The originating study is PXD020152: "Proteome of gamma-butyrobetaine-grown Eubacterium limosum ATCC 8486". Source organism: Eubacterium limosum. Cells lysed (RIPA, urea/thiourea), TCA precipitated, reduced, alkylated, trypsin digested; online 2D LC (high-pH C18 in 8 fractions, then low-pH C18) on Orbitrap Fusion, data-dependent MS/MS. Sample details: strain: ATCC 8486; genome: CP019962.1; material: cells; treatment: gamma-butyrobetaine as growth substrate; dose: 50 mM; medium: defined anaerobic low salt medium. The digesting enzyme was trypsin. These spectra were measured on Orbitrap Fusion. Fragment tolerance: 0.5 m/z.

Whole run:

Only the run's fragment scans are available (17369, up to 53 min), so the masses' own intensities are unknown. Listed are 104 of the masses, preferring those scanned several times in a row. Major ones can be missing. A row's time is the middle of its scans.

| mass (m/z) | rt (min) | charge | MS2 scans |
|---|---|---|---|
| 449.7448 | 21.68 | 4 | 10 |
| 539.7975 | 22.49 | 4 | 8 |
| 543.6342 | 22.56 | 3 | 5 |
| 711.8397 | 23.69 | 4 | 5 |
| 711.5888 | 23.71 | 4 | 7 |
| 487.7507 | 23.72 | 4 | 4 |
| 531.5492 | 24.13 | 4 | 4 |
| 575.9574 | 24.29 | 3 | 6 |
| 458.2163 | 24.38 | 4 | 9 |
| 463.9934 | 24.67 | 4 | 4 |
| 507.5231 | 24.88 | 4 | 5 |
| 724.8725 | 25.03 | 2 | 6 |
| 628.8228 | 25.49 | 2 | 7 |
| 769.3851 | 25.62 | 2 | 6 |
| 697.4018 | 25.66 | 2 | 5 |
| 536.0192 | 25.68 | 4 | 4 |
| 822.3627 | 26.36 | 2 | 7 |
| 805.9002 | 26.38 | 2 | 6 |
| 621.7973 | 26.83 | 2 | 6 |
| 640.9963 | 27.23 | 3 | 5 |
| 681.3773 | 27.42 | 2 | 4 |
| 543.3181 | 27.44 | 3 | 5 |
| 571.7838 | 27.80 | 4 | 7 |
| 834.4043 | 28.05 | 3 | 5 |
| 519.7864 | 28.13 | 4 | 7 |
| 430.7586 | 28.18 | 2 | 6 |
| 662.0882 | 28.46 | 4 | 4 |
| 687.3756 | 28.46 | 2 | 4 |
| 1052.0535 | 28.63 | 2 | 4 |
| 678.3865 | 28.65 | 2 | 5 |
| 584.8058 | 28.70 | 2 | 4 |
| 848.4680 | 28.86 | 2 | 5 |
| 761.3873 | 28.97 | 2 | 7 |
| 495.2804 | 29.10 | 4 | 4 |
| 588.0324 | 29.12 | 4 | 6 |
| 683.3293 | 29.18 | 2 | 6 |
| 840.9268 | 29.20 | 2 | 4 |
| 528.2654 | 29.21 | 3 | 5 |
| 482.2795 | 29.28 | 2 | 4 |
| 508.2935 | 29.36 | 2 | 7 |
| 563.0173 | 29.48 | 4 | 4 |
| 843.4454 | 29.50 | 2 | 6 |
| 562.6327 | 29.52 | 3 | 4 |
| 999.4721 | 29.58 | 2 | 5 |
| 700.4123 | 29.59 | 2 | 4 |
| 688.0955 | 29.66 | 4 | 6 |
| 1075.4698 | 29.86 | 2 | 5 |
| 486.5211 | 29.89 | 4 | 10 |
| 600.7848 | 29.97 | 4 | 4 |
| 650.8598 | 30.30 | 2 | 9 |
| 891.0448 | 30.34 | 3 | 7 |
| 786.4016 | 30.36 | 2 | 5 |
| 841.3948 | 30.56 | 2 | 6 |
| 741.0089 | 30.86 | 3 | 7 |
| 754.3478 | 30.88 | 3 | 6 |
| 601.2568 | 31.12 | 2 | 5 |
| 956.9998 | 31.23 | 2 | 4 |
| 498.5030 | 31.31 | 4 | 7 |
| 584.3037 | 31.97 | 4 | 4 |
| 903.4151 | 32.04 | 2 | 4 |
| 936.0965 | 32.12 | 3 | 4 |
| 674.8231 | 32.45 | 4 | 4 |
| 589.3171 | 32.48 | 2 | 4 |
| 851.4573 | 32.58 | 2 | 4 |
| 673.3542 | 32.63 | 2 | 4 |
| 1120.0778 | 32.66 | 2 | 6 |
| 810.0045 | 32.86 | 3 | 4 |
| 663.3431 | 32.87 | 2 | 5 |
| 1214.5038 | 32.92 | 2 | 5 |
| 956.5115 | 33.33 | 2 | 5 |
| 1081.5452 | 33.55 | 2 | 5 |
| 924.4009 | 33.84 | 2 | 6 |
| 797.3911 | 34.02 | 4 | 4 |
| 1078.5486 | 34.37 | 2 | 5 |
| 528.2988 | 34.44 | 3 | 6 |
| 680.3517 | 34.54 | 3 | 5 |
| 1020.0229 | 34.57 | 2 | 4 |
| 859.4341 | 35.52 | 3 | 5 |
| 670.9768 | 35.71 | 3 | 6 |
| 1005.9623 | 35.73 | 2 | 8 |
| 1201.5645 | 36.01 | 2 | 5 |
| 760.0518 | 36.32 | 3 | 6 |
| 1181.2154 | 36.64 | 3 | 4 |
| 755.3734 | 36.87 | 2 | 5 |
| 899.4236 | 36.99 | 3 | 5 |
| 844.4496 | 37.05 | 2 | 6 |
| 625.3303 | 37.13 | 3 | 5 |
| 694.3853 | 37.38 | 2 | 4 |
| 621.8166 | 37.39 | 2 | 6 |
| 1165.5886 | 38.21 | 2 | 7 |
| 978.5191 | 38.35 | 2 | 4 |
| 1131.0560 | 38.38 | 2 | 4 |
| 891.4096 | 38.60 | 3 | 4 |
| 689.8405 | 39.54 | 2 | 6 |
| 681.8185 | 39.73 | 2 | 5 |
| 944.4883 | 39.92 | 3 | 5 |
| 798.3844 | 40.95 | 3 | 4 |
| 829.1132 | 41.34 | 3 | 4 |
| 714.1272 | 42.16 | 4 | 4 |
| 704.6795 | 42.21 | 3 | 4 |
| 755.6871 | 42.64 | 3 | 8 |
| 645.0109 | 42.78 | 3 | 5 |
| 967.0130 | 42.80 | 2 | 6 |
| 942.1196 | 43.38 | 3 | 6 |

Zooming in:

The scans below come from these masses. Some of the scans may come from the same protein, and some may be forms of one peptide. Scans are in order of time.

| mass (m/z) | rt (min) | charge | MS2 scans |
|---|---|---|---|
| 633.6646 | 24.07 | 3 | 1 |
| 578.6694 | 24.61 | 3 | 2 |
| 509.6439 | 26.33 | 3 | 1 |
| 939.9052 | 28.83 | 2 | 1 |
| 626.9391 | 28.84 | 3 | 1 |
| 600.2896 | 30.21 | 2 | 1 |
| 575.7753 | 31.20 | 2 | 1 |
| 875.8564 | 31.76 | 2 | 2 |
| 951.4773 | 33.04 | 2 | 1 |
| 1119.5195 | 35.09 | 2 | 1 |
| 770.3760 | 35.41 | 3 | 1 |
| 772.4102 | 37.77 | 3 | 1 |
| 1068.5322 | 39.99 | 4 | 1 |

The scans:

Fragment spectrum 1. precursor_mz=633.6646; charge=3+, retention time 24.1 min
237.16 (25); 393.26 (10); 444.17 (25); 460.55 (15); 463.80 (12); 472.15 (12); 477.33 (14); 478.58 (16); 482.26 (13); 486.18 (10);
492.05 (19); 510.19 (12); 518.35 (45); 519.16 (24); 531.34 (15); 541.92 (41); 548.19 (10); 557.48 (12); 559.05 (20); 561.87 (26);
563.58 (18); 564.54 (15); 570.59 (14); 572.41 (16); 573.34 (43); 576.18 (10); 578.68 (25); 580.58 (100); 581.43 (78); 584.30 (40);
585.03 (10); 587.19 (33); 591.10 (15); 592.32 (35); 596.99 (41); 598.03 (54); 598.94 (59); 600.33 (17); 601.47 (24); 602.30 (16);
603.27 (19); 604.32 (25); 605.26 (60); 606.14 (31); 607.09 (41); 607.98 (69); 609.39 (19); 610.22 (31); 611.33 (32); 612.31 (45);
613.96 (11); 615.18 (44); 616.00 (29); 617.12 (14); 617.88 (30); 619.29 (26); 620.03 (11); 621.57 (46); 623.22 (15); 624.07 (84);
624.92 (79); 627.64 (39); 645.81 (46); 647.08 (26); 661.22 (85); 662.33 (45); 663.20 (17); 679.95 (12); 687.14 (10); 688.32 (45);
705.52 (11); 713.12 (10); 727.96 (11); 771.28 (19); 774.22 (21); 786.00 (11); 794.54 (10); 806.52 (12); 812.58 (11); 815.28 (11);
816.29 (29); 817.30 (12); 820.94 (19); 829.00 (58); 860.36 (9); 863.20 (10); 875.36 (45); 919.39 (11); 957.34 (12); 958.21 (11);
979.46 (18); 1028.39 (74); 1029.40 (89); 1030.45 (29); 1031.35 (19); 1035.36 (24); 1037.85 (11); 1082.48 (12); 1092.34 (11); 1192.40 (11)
Peaks accounted for: nothing assigned
Hits: no confident match

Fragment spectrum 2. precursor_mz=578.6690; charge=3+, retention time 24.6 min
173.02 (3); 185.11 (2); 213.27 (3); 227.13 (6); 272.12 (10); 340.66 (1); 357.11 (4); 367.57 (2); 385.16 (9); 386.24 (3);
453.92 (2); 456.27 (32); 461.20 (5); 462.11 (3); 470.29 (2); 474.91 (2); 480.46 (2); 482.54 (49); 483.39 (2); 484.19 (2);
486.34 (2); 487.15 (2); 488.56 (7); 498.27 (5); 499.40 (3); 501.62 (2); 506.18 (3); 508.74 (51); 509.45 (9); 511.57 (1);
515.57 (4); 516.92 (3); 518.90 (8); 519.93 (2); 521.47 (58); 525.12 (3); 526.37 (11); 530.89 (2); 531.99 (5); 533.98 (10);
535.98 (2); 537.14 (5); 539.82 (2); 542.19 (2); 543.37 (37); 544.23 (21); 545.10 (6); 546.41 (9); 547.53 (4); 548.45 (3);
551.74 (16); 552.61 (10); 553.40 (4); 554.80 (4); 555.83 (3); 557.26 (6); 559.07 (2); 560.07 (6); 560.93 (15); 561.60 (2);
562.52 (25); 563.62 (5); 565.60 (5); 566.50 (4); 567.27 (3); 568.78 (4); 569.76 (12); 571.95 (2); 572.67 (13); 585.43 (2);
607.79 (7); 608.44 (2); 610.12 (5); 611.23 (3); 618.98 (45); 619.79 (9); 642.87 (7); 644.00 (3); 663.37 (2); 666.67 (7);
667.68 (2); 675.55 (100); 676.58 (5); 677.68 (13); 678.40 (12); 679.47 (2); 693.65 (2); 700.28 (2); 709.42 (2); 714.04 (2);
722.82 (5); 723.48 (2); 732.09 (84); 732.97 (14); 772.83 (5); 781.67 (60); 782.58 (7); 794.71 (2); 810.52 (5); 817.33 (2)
Peaks accounted for:
| m/z | ion |
|---|---|
| 173.02 | b2+ |
| 272.12 | b3+ |
| 385.16 | b4+ |
| 386.24 | b4+ isotope |
| 498.27 | b5+ |
| 518.90 | y9++ |
| 521.47 | y14+++ |
| 526.37 | b10++ |
| 562.52 | y10++ |
| 572.67 | prec-H2O+++ |
| 618.98 | y11++ |
| 675.55 | y12++ |
| 732.09 | y13++ |
| 781.67 | y14++ |
Hits:
1. TAVIIISDHTRPVPSK (prob. 99%)
From: Lactate racemization operon protein LarA (B2M23_08290, A0AAC9QTJ0)

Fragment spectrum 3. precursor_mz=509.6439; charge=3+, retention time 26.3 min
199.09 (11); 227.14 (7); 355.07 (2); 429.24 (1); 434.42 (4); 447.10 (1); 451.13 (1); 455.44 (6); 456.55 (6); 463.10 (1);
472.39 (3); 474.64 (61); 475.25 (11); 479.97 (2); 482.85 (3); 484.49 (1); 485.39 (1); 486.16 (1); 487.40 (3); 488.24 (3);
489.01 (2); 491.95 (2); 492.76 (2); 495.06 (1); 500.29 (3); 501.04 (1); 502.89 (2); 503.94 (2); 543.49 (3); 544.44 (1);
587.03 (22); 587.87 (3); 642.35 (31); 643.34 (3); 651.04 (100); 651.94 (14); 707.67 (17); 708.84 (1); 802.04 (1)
Peaks accounted for:
| m/z | ion |
|---|---|
| 199.09 | a2+ |
| 227.14 | b2+ |
| 434.42 | y12+++ |
| 455.44 | y4-H2O+ |
| 543.49 | y10++ |
| 587.03 | y11++ |
| 642.35 | y12-H2O++ or y12-NH3++ |
| 651.04 | y12++ |
| 707.67 | y13++ |
Hits:
1. ILQSADVIITPTKK (prob. 90%)
From: Precorrin-2 C(20)-methyltransferase (cobI, A0ABT5URA4)

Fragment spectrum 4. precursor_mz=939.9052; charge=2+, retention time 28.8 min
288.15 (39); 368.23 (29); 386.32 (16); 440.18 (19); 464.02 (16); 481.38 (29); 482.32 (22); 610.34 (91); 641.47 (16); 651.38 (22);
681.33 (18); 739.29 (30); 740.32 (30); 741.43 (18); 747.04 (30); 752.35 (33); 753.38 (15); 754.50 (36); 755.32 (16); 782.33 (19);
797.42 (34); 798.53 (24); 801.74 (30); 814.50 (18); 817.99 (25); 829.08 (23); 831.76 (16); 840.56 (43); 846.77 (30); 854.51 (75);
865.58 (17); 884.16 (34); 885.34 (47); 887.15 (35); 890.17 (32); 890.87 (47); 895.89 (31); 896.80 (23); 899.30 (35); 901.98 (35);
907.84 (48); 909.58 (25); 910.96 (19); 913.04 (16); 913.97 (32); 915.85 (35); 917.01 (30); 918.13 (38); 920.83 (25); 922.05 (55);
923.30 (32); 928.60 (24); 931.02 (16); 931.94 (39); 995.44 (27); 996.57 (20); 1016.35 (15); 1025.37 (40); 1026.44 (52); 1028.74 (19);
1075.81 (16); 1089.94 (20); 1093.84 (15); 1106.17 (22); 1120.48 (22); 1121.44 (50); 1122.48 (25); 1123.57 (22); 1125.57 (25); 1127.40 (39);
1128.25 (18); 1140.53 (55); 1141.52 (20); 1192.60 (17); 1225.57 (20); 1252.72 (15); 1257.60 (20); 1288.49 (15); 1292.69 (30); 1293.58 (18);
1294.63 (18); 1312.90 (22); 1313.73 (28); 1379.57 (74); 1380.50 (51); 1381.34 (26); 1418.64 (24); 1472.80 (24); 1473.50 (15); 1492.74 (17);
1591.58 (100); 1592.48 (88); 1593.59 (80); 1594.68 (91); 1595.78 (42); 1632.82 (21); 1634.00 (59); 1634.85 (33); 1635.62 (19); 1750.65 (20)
Peaks accounted for:
| m/z | ion |
|---|---|
| 288.15 | y2+ |
| 651.38 | y5+ |
| 739.29 | b6+ |
| 752.35 | y6+ |
| 753.38 | y6+ isotope |
| 865.58 | y7+ |
| 931.02 | prec-H2O++ |
| 1025.37 | y8+ |
| 1127.40 | b9+ |
| 1128.25 | b9+ isotope |
| 1140.53 | y9+ |
| 1141.52 | y9+ isotope |
| 1591.58 | b13+ |
| 1592.48 | b13+ isotope |
| 1635.62 | y13+ |
| 1750.65 | y14+ |
Hits:
1. KDYC(cam)GDDC(cam)ITTFDIR (prob. 99%)
From: S-ribosylhomocysteine lyase (B2M23_09800, A0AAC9QUF3)

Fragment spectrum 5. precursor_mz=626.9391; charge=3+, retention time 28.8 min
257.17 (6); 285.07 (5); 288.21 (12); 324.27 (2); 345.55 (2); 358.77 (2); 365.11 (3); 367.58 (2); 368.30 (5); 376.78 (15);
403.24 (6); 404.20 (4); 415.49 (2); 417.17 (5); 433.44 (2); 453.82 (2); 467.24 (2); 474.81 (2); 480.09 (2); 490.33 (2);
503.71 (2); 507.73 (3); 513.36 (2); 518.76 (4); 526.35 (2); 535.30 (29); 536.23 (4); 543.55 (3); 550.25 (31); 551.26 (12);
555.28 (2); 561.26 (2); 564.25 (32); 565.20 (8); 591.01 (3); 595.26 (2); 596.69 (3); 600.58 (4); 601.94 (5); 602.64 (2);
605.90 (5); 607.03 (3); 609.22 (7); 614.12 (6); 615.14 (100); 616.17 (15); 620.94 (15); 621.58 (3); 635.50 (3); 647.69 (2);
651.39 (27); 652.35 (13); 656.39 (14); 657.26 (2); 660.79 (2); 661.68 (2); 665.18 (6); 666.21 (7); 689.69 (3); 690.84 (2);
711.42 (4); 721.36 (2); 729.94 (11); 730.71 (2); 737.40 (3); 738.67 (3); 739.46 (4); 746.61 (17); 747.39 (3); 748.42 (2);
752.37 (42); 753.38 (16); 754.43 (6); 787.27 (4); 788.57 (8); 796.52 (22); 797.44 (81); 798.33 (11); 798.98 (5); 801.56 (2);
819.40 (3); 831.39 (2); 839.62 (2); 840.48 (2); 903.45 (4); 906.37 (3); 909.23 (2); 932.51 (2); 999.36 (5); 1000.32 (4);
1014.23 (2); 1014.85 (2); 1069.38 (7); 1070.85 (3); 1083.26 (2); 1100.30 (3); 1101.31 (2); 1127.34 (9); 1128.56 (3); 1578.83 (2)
The same neutral mass as scan 4, at another charge and at about the same time. Recurring here: that scan's b9+, y2+, y5+ and y6+.
Peaks accounted for:
| m/z | ion |
|---|---|
| 288.21 | y2+ |
| 376.78 | y6++ |
| 403.24 | y3+ |
| 433.44 | y7++ |
| 507.73 | b8++ |
| 513.36 | y8++ |
| 550.25 | y4+ |
| 551.26 | y4+ isotope |
| 564.25 | b9++ |
| 615.14 | b10++ |
| 620.94 | prec-H2O+++ |
| 651.39 | y5+ |
| 652.35 | y5+ isotope |
| 656.39 | b11-H2O++ |
| 729.94 | b12-H2O++ |
| 752.37 | y6+ |
| 753.38 | y6+ isotope |
| 796.52 | b13++ |
| 1014.23 | b8+ |
| 1127.34 | b9+ |
Hits:
1. KDYC(cam)GDDC(cam)ITTFDIR (prob. 99%)
From: S-ribosylhomocysteine lyase (B2M23_09800, A0AAC9QUF3)

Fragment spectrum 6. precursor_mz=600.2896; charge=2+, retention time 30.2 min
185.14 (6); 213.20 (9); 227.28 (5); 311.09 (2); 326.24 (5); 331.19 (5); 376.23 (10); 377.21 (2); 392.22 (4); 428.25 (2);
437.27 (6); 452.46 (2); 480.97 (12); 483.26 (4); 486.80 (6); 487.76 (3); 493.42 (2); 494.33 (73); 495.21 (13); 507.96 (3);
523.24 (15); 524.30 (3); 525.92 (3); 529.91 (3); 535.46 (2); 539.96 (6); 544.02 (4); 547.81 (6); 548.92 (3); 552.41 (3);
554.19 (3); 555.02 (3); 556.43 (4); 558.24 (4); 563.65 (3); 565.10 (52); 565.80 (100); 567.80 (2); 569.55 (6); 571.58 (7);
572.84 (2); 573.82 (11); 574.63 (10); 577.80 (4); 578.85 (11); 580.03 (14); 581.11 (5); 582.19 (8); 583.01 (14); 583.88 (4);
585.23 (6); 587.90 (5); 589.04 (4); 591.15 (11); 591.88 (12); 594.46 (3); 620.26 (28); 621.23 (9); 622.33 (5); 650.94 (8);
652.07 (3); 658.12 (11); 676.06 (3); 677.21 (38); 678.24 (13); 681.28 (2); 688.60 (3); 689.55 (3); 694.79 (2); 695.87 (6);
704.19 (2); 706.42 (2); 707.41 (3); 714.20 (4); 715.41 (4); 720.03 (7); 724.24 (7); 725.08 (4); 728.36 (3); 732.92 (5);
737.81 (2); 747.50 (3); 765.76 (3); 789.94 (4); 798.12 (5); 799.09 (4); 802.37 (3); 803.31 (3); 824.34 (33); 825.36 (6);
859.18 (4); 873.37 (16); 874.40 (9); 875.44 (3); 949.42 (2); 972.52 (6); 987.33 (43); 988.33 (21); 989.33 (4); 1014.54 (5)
Peaks accounted for:
| m/z | ion |
|---|---|
| 185.14 | a2+ |
| 213.20 | b2+ |
| 376.23 | b3+ |
| 377.21 | b3+ isotope |
| 392.22 | y3+ |
| 494.33 | y8++ |
| 523.24 | b4+ or y4+ |
| 580.03 | b5+ |
| 581.11 | b5+ isotope |
| 591.15 | prec-H2O++ |
| 620.26 | y5+ |
| 621.23 | y5+ isotope |
| 677.21 | y6+ |
| 678.24 | y6+ isotope |
| 824.34 | y7+ |
| 825.36 | y7+ isotope |
| 987.33 | y8+ |
| 988.33 | y8+ isotope |
Hits:
1. IVYFGPMGC(cam)R (prob. 99%)
From: S-ribosylhomocysteine lyase (B2M23_09800, A0AAC9QUF3)

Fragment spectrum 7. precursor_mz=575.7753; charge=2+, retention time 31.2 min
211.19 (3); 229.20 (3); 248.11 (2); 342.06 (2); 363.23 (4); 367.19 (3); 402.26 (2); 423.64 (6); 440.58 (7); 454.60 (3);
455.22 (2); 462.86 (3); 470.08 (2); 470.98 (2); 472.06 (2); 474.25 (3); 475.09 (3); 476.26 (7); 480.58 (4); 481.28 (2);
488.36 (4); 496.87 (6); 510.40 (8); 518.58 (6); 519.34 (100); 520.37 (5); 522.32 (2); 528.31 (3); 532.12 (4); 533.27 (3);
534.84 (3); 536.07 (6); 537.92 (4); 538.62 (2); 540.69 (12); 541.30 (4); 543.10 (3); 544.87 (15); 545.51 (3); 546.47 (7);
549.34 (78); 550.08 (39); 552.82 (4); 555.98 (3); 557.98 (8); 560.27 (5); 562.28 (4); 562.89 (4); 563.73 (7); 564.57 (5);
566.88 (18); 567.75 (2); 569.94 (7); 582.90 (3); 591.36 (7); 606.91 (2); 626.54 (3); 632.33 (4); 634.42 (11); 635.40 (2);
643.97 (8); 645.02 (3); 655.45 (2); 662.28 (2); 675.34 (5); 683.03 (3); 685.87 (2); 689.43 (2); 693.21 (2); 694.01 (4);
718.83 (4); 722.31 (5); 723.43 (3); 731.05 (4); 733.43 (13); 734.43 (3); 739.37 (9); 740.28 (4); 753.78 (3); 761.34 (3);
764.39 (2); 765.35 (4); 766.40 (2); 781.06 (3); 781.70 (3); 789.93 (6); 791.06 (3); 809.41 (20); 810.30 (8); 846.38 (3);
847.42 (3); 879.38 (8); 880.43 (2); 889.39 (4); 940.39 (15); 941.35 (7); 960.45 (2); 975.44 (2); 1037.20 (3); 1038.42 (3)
Peaks accounted for:
| m/z | ion |
|---|---|
| 211.19 | b2+ |
| 363.23 | y3+ |
| 476.26 | y4+ |
| 510.40 | y9-H2O++ |
| 519.34 | y9++ |
| 560.27 | b5+ |
| 566.88 | prec-H2O++ |
| 591.36 | y5+ |
| 675.34 | b6+ |
| 722.31 | y6+ |
| 809.41 | y7+ |
| 810.30 | y7+ isotope |
| 940.39 | y8+ |
| 941.35 | y8+ isotope |
Hits:
1. IPMSMDLMGR (prob. 99%)
From: V-type ATP synthase beta chain (atpB, A0AAC9QXH6)

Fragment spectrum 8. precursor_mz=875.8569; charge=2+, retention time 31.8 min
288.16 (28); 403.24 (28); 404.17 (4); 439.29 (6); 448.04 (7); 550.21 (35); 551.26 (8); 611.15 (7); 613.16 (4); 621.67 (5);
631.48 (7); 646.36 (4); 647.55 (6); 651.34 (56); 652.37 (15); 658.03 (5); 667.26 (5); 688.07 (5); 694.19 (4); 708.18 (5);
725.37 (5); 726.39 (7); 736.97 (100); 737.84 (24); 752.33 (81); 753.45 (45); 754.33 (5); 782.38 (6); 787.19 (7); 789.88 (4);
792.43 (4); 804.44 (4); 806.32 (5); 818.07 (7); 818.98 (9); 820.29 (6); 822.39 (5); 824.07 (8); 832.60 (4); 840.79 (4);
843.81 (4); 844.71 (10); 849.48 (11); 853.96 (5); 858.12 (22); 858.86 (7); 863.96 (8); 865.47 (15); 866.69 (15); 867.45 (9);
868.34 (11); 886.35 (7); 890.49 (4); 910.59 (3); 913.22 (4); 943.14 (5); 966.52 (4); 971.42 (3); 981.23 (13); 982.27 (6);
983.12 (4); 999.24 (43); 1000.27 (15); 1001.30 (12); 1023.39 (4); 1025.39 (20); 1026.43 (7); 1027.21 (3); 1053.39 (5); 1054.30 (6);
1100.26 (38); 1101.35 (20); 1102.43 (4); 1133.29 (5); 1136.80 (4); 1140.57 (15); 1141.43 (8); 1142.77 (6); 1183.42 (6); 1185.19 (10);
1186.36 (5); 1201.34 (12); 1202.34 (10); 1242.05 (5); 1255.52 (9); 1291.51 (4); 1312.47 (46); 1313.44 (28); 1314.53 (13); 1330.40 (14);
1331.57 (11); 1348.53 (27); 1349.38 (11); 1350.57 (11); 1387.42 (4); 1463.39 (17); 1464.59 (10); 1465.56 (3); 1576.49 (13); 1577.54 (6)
Relative to scan 5, this peptide measures about 128.10 Da lighter. The peaks in common include scan 5's y2+, y3+, y4+, y5+ and y6+. Shifted by that mass: that scan's b9+ to 999.24 (b8+ here).
Peaks accounted for:
| m/z | ion |
|---|---|
| 288.16 | y2+ |
| 403.24 | y3+ |
| 404.17 | y3+ isotope |
| 550.21 | y4+ |
| 551.26 | y4+ isotope |
| 611.15 | b5+ |
| 651.34 | y5+ |
| 652.37 | y5+ isotope |
| 708.18 | b6-H2O+ |
| 736.97 | y12++ |
| 752.33 | y6+ |
| 753.45 | y6+ isotope |
| 865.47 | y7+ |
| 866.69 | prec-H2O++ |
| 981.23 | b8-H2O+ |
| 982.27 | b8-H2O+ isotope |
| 999.24 | b8+ |
| 1000.27 | b8+ isotope |
| 1025.39 | y8+ |
| 1026.43 | y8+ isotope |
| 1100.26 | b9+ |
| 1101.35 | b9+ isotope |
| 1140.57 | y9+ |
| 1141.43 | y9+ isotope |
| 1183.42 | b10-H2O+ |
| 1201.34 | b10+ |
| 1202.34 | b10+ isotope |
| 1255.52 | y10+ |
| 1312.47 | y11+ |
| 1313.44 | y11+ isotope |
| 1330.40 | b11-H2O+ |
| 1331.57 | b11-H2O+ isotope |
| 1348.53 | b11+ |
| 1349.38 | b11+ isotope |
| 1463.39 | b12+ |
| 1464.59 | b12+ isotope |
| 1576.49 | b13+ |
| 1577.54 | b13+ isotope |
Hits:
1. DYC(cam)GDDC(cam)ITTFDIR (prob. 99%)
From: S-ribosylhomocysteine lyase (B2M23_09800, A0AAC9QUF3)

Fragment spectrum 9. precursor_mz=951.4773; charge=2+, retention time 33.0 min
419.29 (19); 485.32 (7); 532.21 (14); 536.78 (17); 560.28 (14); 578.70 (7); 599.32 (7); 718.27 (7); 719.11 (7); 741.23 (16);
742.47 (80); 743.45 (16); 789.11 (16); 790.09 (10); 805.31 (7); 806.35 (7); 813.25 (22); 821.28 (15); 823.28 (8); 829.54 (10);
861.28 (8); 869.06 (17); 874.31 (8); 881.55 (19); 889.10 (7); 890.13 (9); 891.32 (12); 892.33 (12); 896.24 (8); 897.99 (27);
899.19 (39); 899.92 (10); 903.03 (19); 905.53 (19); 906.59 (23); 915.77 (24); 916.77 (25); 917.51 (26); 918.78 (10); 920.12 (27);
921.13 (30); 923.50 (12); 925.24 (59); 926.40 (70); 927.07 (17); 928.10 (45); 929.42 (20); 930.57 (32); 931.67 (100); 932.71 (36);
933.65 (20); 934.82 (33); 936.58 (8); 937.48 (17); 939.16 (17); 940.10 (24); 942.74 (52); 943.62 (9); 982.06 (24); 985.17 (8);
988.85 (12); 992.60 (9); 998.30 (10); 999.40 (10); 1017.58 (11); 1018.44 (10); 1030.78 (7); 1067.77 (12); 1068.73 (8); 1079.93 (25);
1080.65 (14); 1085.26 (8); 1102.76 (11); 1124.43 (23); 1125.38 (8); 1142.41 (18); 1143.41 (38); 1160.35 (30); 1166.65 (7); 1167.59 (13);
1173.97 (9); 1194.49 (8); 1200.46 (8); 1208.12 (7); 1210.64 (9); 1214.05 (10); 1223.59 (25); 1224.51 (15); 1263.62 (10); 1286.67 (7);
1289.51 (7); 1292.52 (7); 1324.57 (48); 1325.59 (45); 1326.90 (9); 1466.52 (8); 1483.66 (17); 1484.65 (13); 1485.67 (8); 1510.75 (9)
Peaks accounted for:
| m/z | ion |
|---|---|
| 419.29 | y3+ |
| 532.21 | y4+ |
| 560.28 | b5-H2O+ |
| 718.27 | b7-H2O+ |
| 719.11 | b7-NH3+ |
| 742.47 | y6+ |
| 743.45 | y6+ isotope |
| 805.31 | b8-H2O+ |
| 823.28 | b8+ |
| 905.53 | y7+ |
| 942.74 | prec-H2O++ |
| 992.60 | y8+ |
| 1142.41 | b11-H2O+ |
| 1143.41 | b11-NH3+ |
| 1160.35 | b11+ |
| 1166.65 | y10+ |
| 1223.59 | y11+ |
| 1224.51 | y11+ isotope |
| 1324.57 | y12+ |
| 1325.59 | y12+ isotope |
| 1466.52 | b14-NH3+ |
| 1483.66 | b14+ |
| 1484.65 | b14+ isotope |
| 1510.75 | y14+ |
Hits:
1. NYNSVTGSSSYPIIMIR (prob. 99%)
From: Glycosyl transferase family 2 (B2M23_07250, A0AAC9QTE5)

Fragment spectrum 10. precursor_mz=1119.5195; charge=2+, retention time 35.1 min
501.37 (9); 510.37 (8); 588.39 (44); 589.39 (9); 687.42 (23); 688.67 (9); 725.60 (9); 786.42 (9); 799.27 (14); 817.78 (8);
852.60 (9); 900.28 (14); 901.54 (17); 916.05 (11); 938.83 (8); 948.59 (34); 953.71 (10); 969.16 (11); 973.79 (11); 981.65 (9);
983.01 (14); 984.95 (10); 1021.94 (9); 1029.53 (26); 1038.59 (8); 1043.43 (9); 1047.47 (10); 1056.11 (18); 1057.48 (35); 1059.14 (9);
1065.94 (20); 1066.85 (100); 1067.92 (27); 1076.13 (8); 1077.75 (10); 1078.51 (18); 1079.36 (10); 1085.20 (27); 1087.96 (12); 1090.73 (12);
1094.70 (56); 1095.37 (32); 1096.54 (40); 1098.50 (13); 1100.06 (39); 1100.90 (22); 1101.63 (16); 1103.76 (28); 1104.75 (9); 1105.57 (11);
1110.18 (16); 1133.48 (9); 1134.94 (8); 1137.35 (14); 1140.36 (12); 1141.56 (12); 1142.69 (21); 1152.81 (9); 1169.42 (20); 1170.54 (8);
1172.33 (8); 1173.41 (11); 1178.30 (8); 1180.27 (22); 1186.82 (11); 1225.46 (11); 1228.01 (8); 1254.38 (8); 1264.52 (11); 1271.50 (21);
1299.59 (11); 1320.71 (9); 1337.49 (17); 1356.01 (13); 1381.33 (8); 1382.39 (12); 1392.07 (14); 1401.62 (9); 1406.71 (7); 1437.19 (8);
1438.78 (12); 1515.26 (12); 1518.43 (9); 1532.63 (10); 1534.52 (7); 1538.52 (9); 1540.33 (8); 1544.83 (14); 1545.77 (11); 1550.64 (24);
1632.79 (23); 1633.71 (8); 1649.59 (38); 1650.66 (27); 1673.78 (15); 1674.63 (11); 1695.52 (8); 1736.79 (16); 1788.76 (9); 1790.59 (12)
Peaks accounted for: nothing assigned
Hits: not identified

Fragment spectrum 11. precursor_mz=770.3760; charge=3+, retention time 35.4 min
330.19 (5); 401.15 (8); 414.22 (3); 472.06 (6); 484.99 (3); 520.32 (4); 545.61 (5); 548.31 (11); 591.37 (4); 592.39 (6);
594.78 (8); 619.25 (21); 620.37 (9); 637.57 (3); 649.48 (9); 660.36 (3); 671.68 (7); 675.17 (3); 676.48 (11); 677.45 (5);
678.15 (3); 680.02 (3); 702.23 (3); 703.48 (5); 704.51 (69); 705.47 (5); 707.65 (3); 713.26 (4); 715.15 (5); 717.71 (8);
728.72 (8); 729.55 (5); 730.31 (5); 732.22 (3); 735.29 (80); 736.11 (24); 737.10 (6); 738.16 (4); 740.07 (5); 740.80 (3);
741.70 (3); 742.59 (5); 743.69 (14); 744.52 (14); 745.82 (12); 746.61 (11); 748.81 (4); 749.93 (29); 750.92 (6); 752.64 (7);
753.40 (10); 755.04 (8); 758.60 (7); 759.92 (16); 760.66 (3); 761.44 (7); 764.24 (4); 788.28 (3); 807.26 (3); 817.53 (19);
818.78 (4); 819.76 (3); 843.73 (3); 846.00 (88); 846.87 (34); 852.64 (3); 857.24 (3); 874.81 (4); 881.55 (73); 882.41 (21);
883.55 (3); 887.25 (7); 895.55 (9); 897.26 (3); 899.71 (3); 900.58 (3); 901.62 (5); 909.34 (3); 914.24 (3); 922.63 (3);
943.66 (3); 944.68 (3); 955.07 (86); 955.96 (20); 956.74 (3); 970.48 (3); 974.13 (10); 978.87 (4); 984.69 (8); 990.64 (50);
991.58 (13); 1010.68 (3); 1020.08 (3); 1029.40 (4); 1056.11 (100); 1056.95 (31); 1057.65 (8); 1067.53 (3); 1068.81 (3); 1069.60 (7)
Peaks accounted for:
| m/z | ion |
|---|---|
| 330.19 | b3+ |
| 548.31 | b5+ |
| 619.25 | b6+ |
| 620.37 | b6+ isotope |
| 676.48 | b7+ |
| 677.45 | b7+ isotope |
| 704.51 | y19+++ |
| 743.69 | b14++ |
| 753.40 | y6+ |
| 759.92 | y13++ |
| 817.53 | y14++ |
| 846.00 | y15++ |
| 881.55 | y16++ |
| 955.07 | y17++ |
| 990.64 | y18++ |
| 1056.11 | y19++ |
Hits:
1. VVMAFAGDPFIAHEAGC(cam)EFLK (prob. 99%)
From: Lactate racemization operon protein LarA (B2M23_08290, A0AAC9QTJ0)

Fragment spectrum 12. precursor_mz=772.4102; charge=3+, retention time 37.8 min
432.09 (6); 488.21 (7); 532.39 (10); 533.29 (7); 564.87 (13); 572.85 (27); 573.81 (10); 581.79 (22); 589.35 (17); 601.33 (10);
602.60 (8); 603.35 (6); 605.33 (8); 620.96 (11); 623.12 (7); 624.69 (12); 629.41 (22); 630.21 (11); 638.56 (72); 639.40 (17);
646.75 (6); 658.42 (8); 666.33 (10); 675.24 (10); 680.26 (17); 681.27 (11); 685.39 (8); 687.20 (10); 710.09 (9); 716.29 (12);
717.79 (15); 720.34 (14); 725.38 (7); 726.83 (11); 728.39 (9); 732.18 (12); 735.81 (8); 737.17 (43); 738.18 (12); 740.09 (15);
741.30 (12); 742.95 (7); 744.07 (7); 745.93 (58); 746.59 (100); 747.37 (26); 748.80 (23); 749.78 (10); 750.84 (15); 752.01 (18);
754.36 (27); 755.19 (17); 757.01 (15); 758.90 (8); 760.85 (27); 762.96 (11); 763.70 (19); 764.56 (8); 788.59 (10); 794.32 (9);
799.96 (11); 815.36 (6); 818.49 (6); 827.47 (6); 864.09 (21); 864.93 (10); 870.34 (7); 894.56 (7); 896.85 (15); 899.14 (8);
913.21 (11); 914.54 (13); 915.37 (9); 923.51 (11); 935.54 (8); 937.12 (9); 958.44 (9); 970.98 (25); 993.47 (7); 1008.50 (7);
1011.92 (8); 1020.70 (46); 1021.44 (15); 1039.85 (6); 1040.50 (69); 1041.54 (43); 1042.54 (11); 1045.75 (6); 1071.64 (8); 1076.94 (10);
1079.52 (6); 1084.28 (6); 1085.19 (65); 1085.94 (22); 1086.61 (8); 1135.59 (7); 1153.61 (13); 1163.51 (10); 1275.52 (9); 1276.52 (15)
Peaks accounted for:
| m/z | ion |
|---|---|
| 488.21 | y4+ |
| 532.39 | b10++ |
| 581.79 | b11++ |
| 638.56 | b12++ |
| 658.42 | y6+ |
| 687.20 | b13++ |
| 728.39 | b7+ |
| 815.36 | b8+ |
| 914.54 | b18++ |
| 970.98 | b19++ |
| 1020.70 | b20++ |
| 1040.50 | y10+ |
| 1041.54 | y10+ isotope |
| 1085.19 | b21++ |
| 1135.59 | y11-H2O+ |
| 1153.61 | y11+ |
| 1275.52 | b12+ |
Hits:
1. DIKGENASFTVIPN(deam)GIAVIVEQ (prob. 90%)
From: Lactate racemization operon protein LarA (B2M23_08290, A0AAC9QTJ0)

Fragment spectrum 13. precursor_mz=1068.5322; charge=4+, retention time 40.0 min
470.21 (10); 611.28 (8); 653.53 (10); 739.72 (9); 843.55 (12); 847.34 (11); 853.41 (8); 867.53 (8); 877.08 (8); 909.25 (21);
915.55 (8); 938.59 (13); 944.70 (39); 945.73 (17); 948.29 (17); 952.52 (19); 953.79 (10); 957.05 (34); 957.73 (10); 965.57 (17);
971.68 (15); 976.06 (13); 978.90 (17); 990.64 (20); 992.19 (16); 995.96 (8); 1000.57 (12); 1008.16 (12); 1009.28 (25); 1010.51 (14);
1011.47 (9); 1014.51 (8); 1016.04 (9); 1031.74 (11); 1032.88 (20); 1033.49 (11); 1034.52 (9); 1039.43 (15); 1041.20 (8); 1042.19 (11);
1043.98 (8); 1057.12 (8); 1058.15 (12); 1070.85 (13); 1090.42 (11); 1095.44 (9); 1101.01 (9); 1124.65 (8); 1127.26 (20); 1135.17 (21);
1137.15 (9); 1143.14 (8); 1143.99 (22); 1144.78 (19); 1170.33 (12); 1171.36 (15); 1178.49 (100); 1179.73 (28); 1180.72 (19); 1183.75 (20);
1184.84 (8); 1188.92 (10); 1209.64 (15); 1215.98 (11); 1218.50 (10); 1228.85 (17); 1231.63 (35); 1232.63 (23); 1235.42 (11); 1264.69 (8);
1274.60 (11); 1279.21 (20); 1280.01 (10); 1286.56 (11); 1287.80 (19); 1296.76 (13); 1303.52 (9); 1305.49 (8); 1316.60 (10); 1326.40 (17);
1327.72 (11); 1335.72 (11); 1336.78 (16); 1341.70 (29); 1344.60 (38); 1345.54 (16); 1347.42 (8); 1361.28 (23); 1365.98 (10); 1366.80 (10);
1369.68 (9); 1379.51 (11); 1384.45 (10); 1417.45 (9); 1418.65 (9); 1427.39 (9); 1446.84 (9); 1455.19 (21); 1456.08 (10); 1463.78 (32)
Peaks accounted for:
| m/z | ion |
|---|---|
| 847.34 | y7+ |
| 957.05 | b17++ |
| 1057.12 | y19-H2O++ |
| 1070.85 | b20++ |
| 1090.42 | y9+ |
| 1127.26 | b21++ |
| 1143.99 | y21++ |
| 1231.63 | b11+ |
| 1232.63 | b11+ isotope |
| 1305.49 | y11+ |
| 1327.72 | b12-NH3+ |
| 1344.60 | b12+ |
| 1345.54 | b12+ isotope |
| 1369.68 | b26++ |
| 1418.65 | y12+ |
| 1463.78 | y27++ |
Hits:
1. IPYGNTELTLELPDEQVAGVLNSNIGNLQSDQTEDDIVR selected as M+1 (prob. 90%)
From: Lactate racemization operon protein LarA (B2M23_08290, A0AAC9QTJ0)

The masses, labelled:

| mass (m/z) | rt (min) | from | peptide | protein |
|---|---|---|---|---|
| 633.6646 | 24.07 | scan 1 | unknown | - |
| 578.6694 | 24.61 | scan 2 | TAVIIISDHTRPVPSK | Lactate racemization operon protein LarA (A0AAC9QTJ0) |
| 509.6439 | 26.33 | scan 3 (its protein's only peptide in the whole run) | ILQSADVIITPTKK | cobI (rests on one peptide) |
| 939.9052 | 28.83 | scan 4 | KDYC(cam)GDDC(cam)ITTFDIR | S-ribosylhomocysteine lyase (A0AAC9QUF3) |
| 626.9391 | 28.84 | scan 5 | KDYC(cam)GDDC(cam)ITTFDIR | S-ribosylhomocysteine lyase (A0AAC9QUF3) |
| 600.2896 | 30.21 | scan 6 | IVYFGPMGC(cam)R | S-ribosylhomocysteine lyase (A0AAC9QUF3) |
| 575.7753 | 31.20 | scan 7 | IPMSMDLMGR | atpB |
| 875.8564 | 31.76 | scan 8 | DYC(cam)GDDC(cam)ITTFDIR | S-ribosylhomocysteine lyase (A0AAC9QUF3) |
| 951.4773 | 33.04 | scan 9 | NYNSVTGSSSYPIIMIR | Glycosyl transferase family 2 (A0AAC9QTE5) |
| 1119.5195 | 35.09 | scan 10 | unknown | - |
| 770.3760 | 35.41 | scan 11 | VVMAFAGDPFIAHEAGC(cam)EFLK | Lactate racemization operon protein LarA (A0AAC9QTJ0) |
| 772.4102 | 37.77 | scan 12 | DIKGENASFTVIPN(deam)GIAVIVEQ | Lactate racemization operon protein LarA (A0AAC9QTJ0) |
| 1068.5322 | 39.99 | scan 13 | IPYGNTELTLELPDEQVAGVLNSNIGNLQSDQTEDDIVR selected as M+1 | Lactate racemization operon protein LarA (A0AAC9QTJ0) |

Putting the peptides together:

- Scans 2, 11, 12 and 13: 4 peptides of Lactate racemization operon protein LarA (B2M23_08290, A0AAC9QTJ0). These scans cover residues 5-43, 64-79, 246-266 and 403-424 of its 424 residues.
- Scans 4, 5, 6 and 8: 3 peptides of S-ribosylhomocysteine lyase (B2M23_09800, A0AAC9QUF3). These scans cover residues 23-37 and 73-82 of its 159 residues.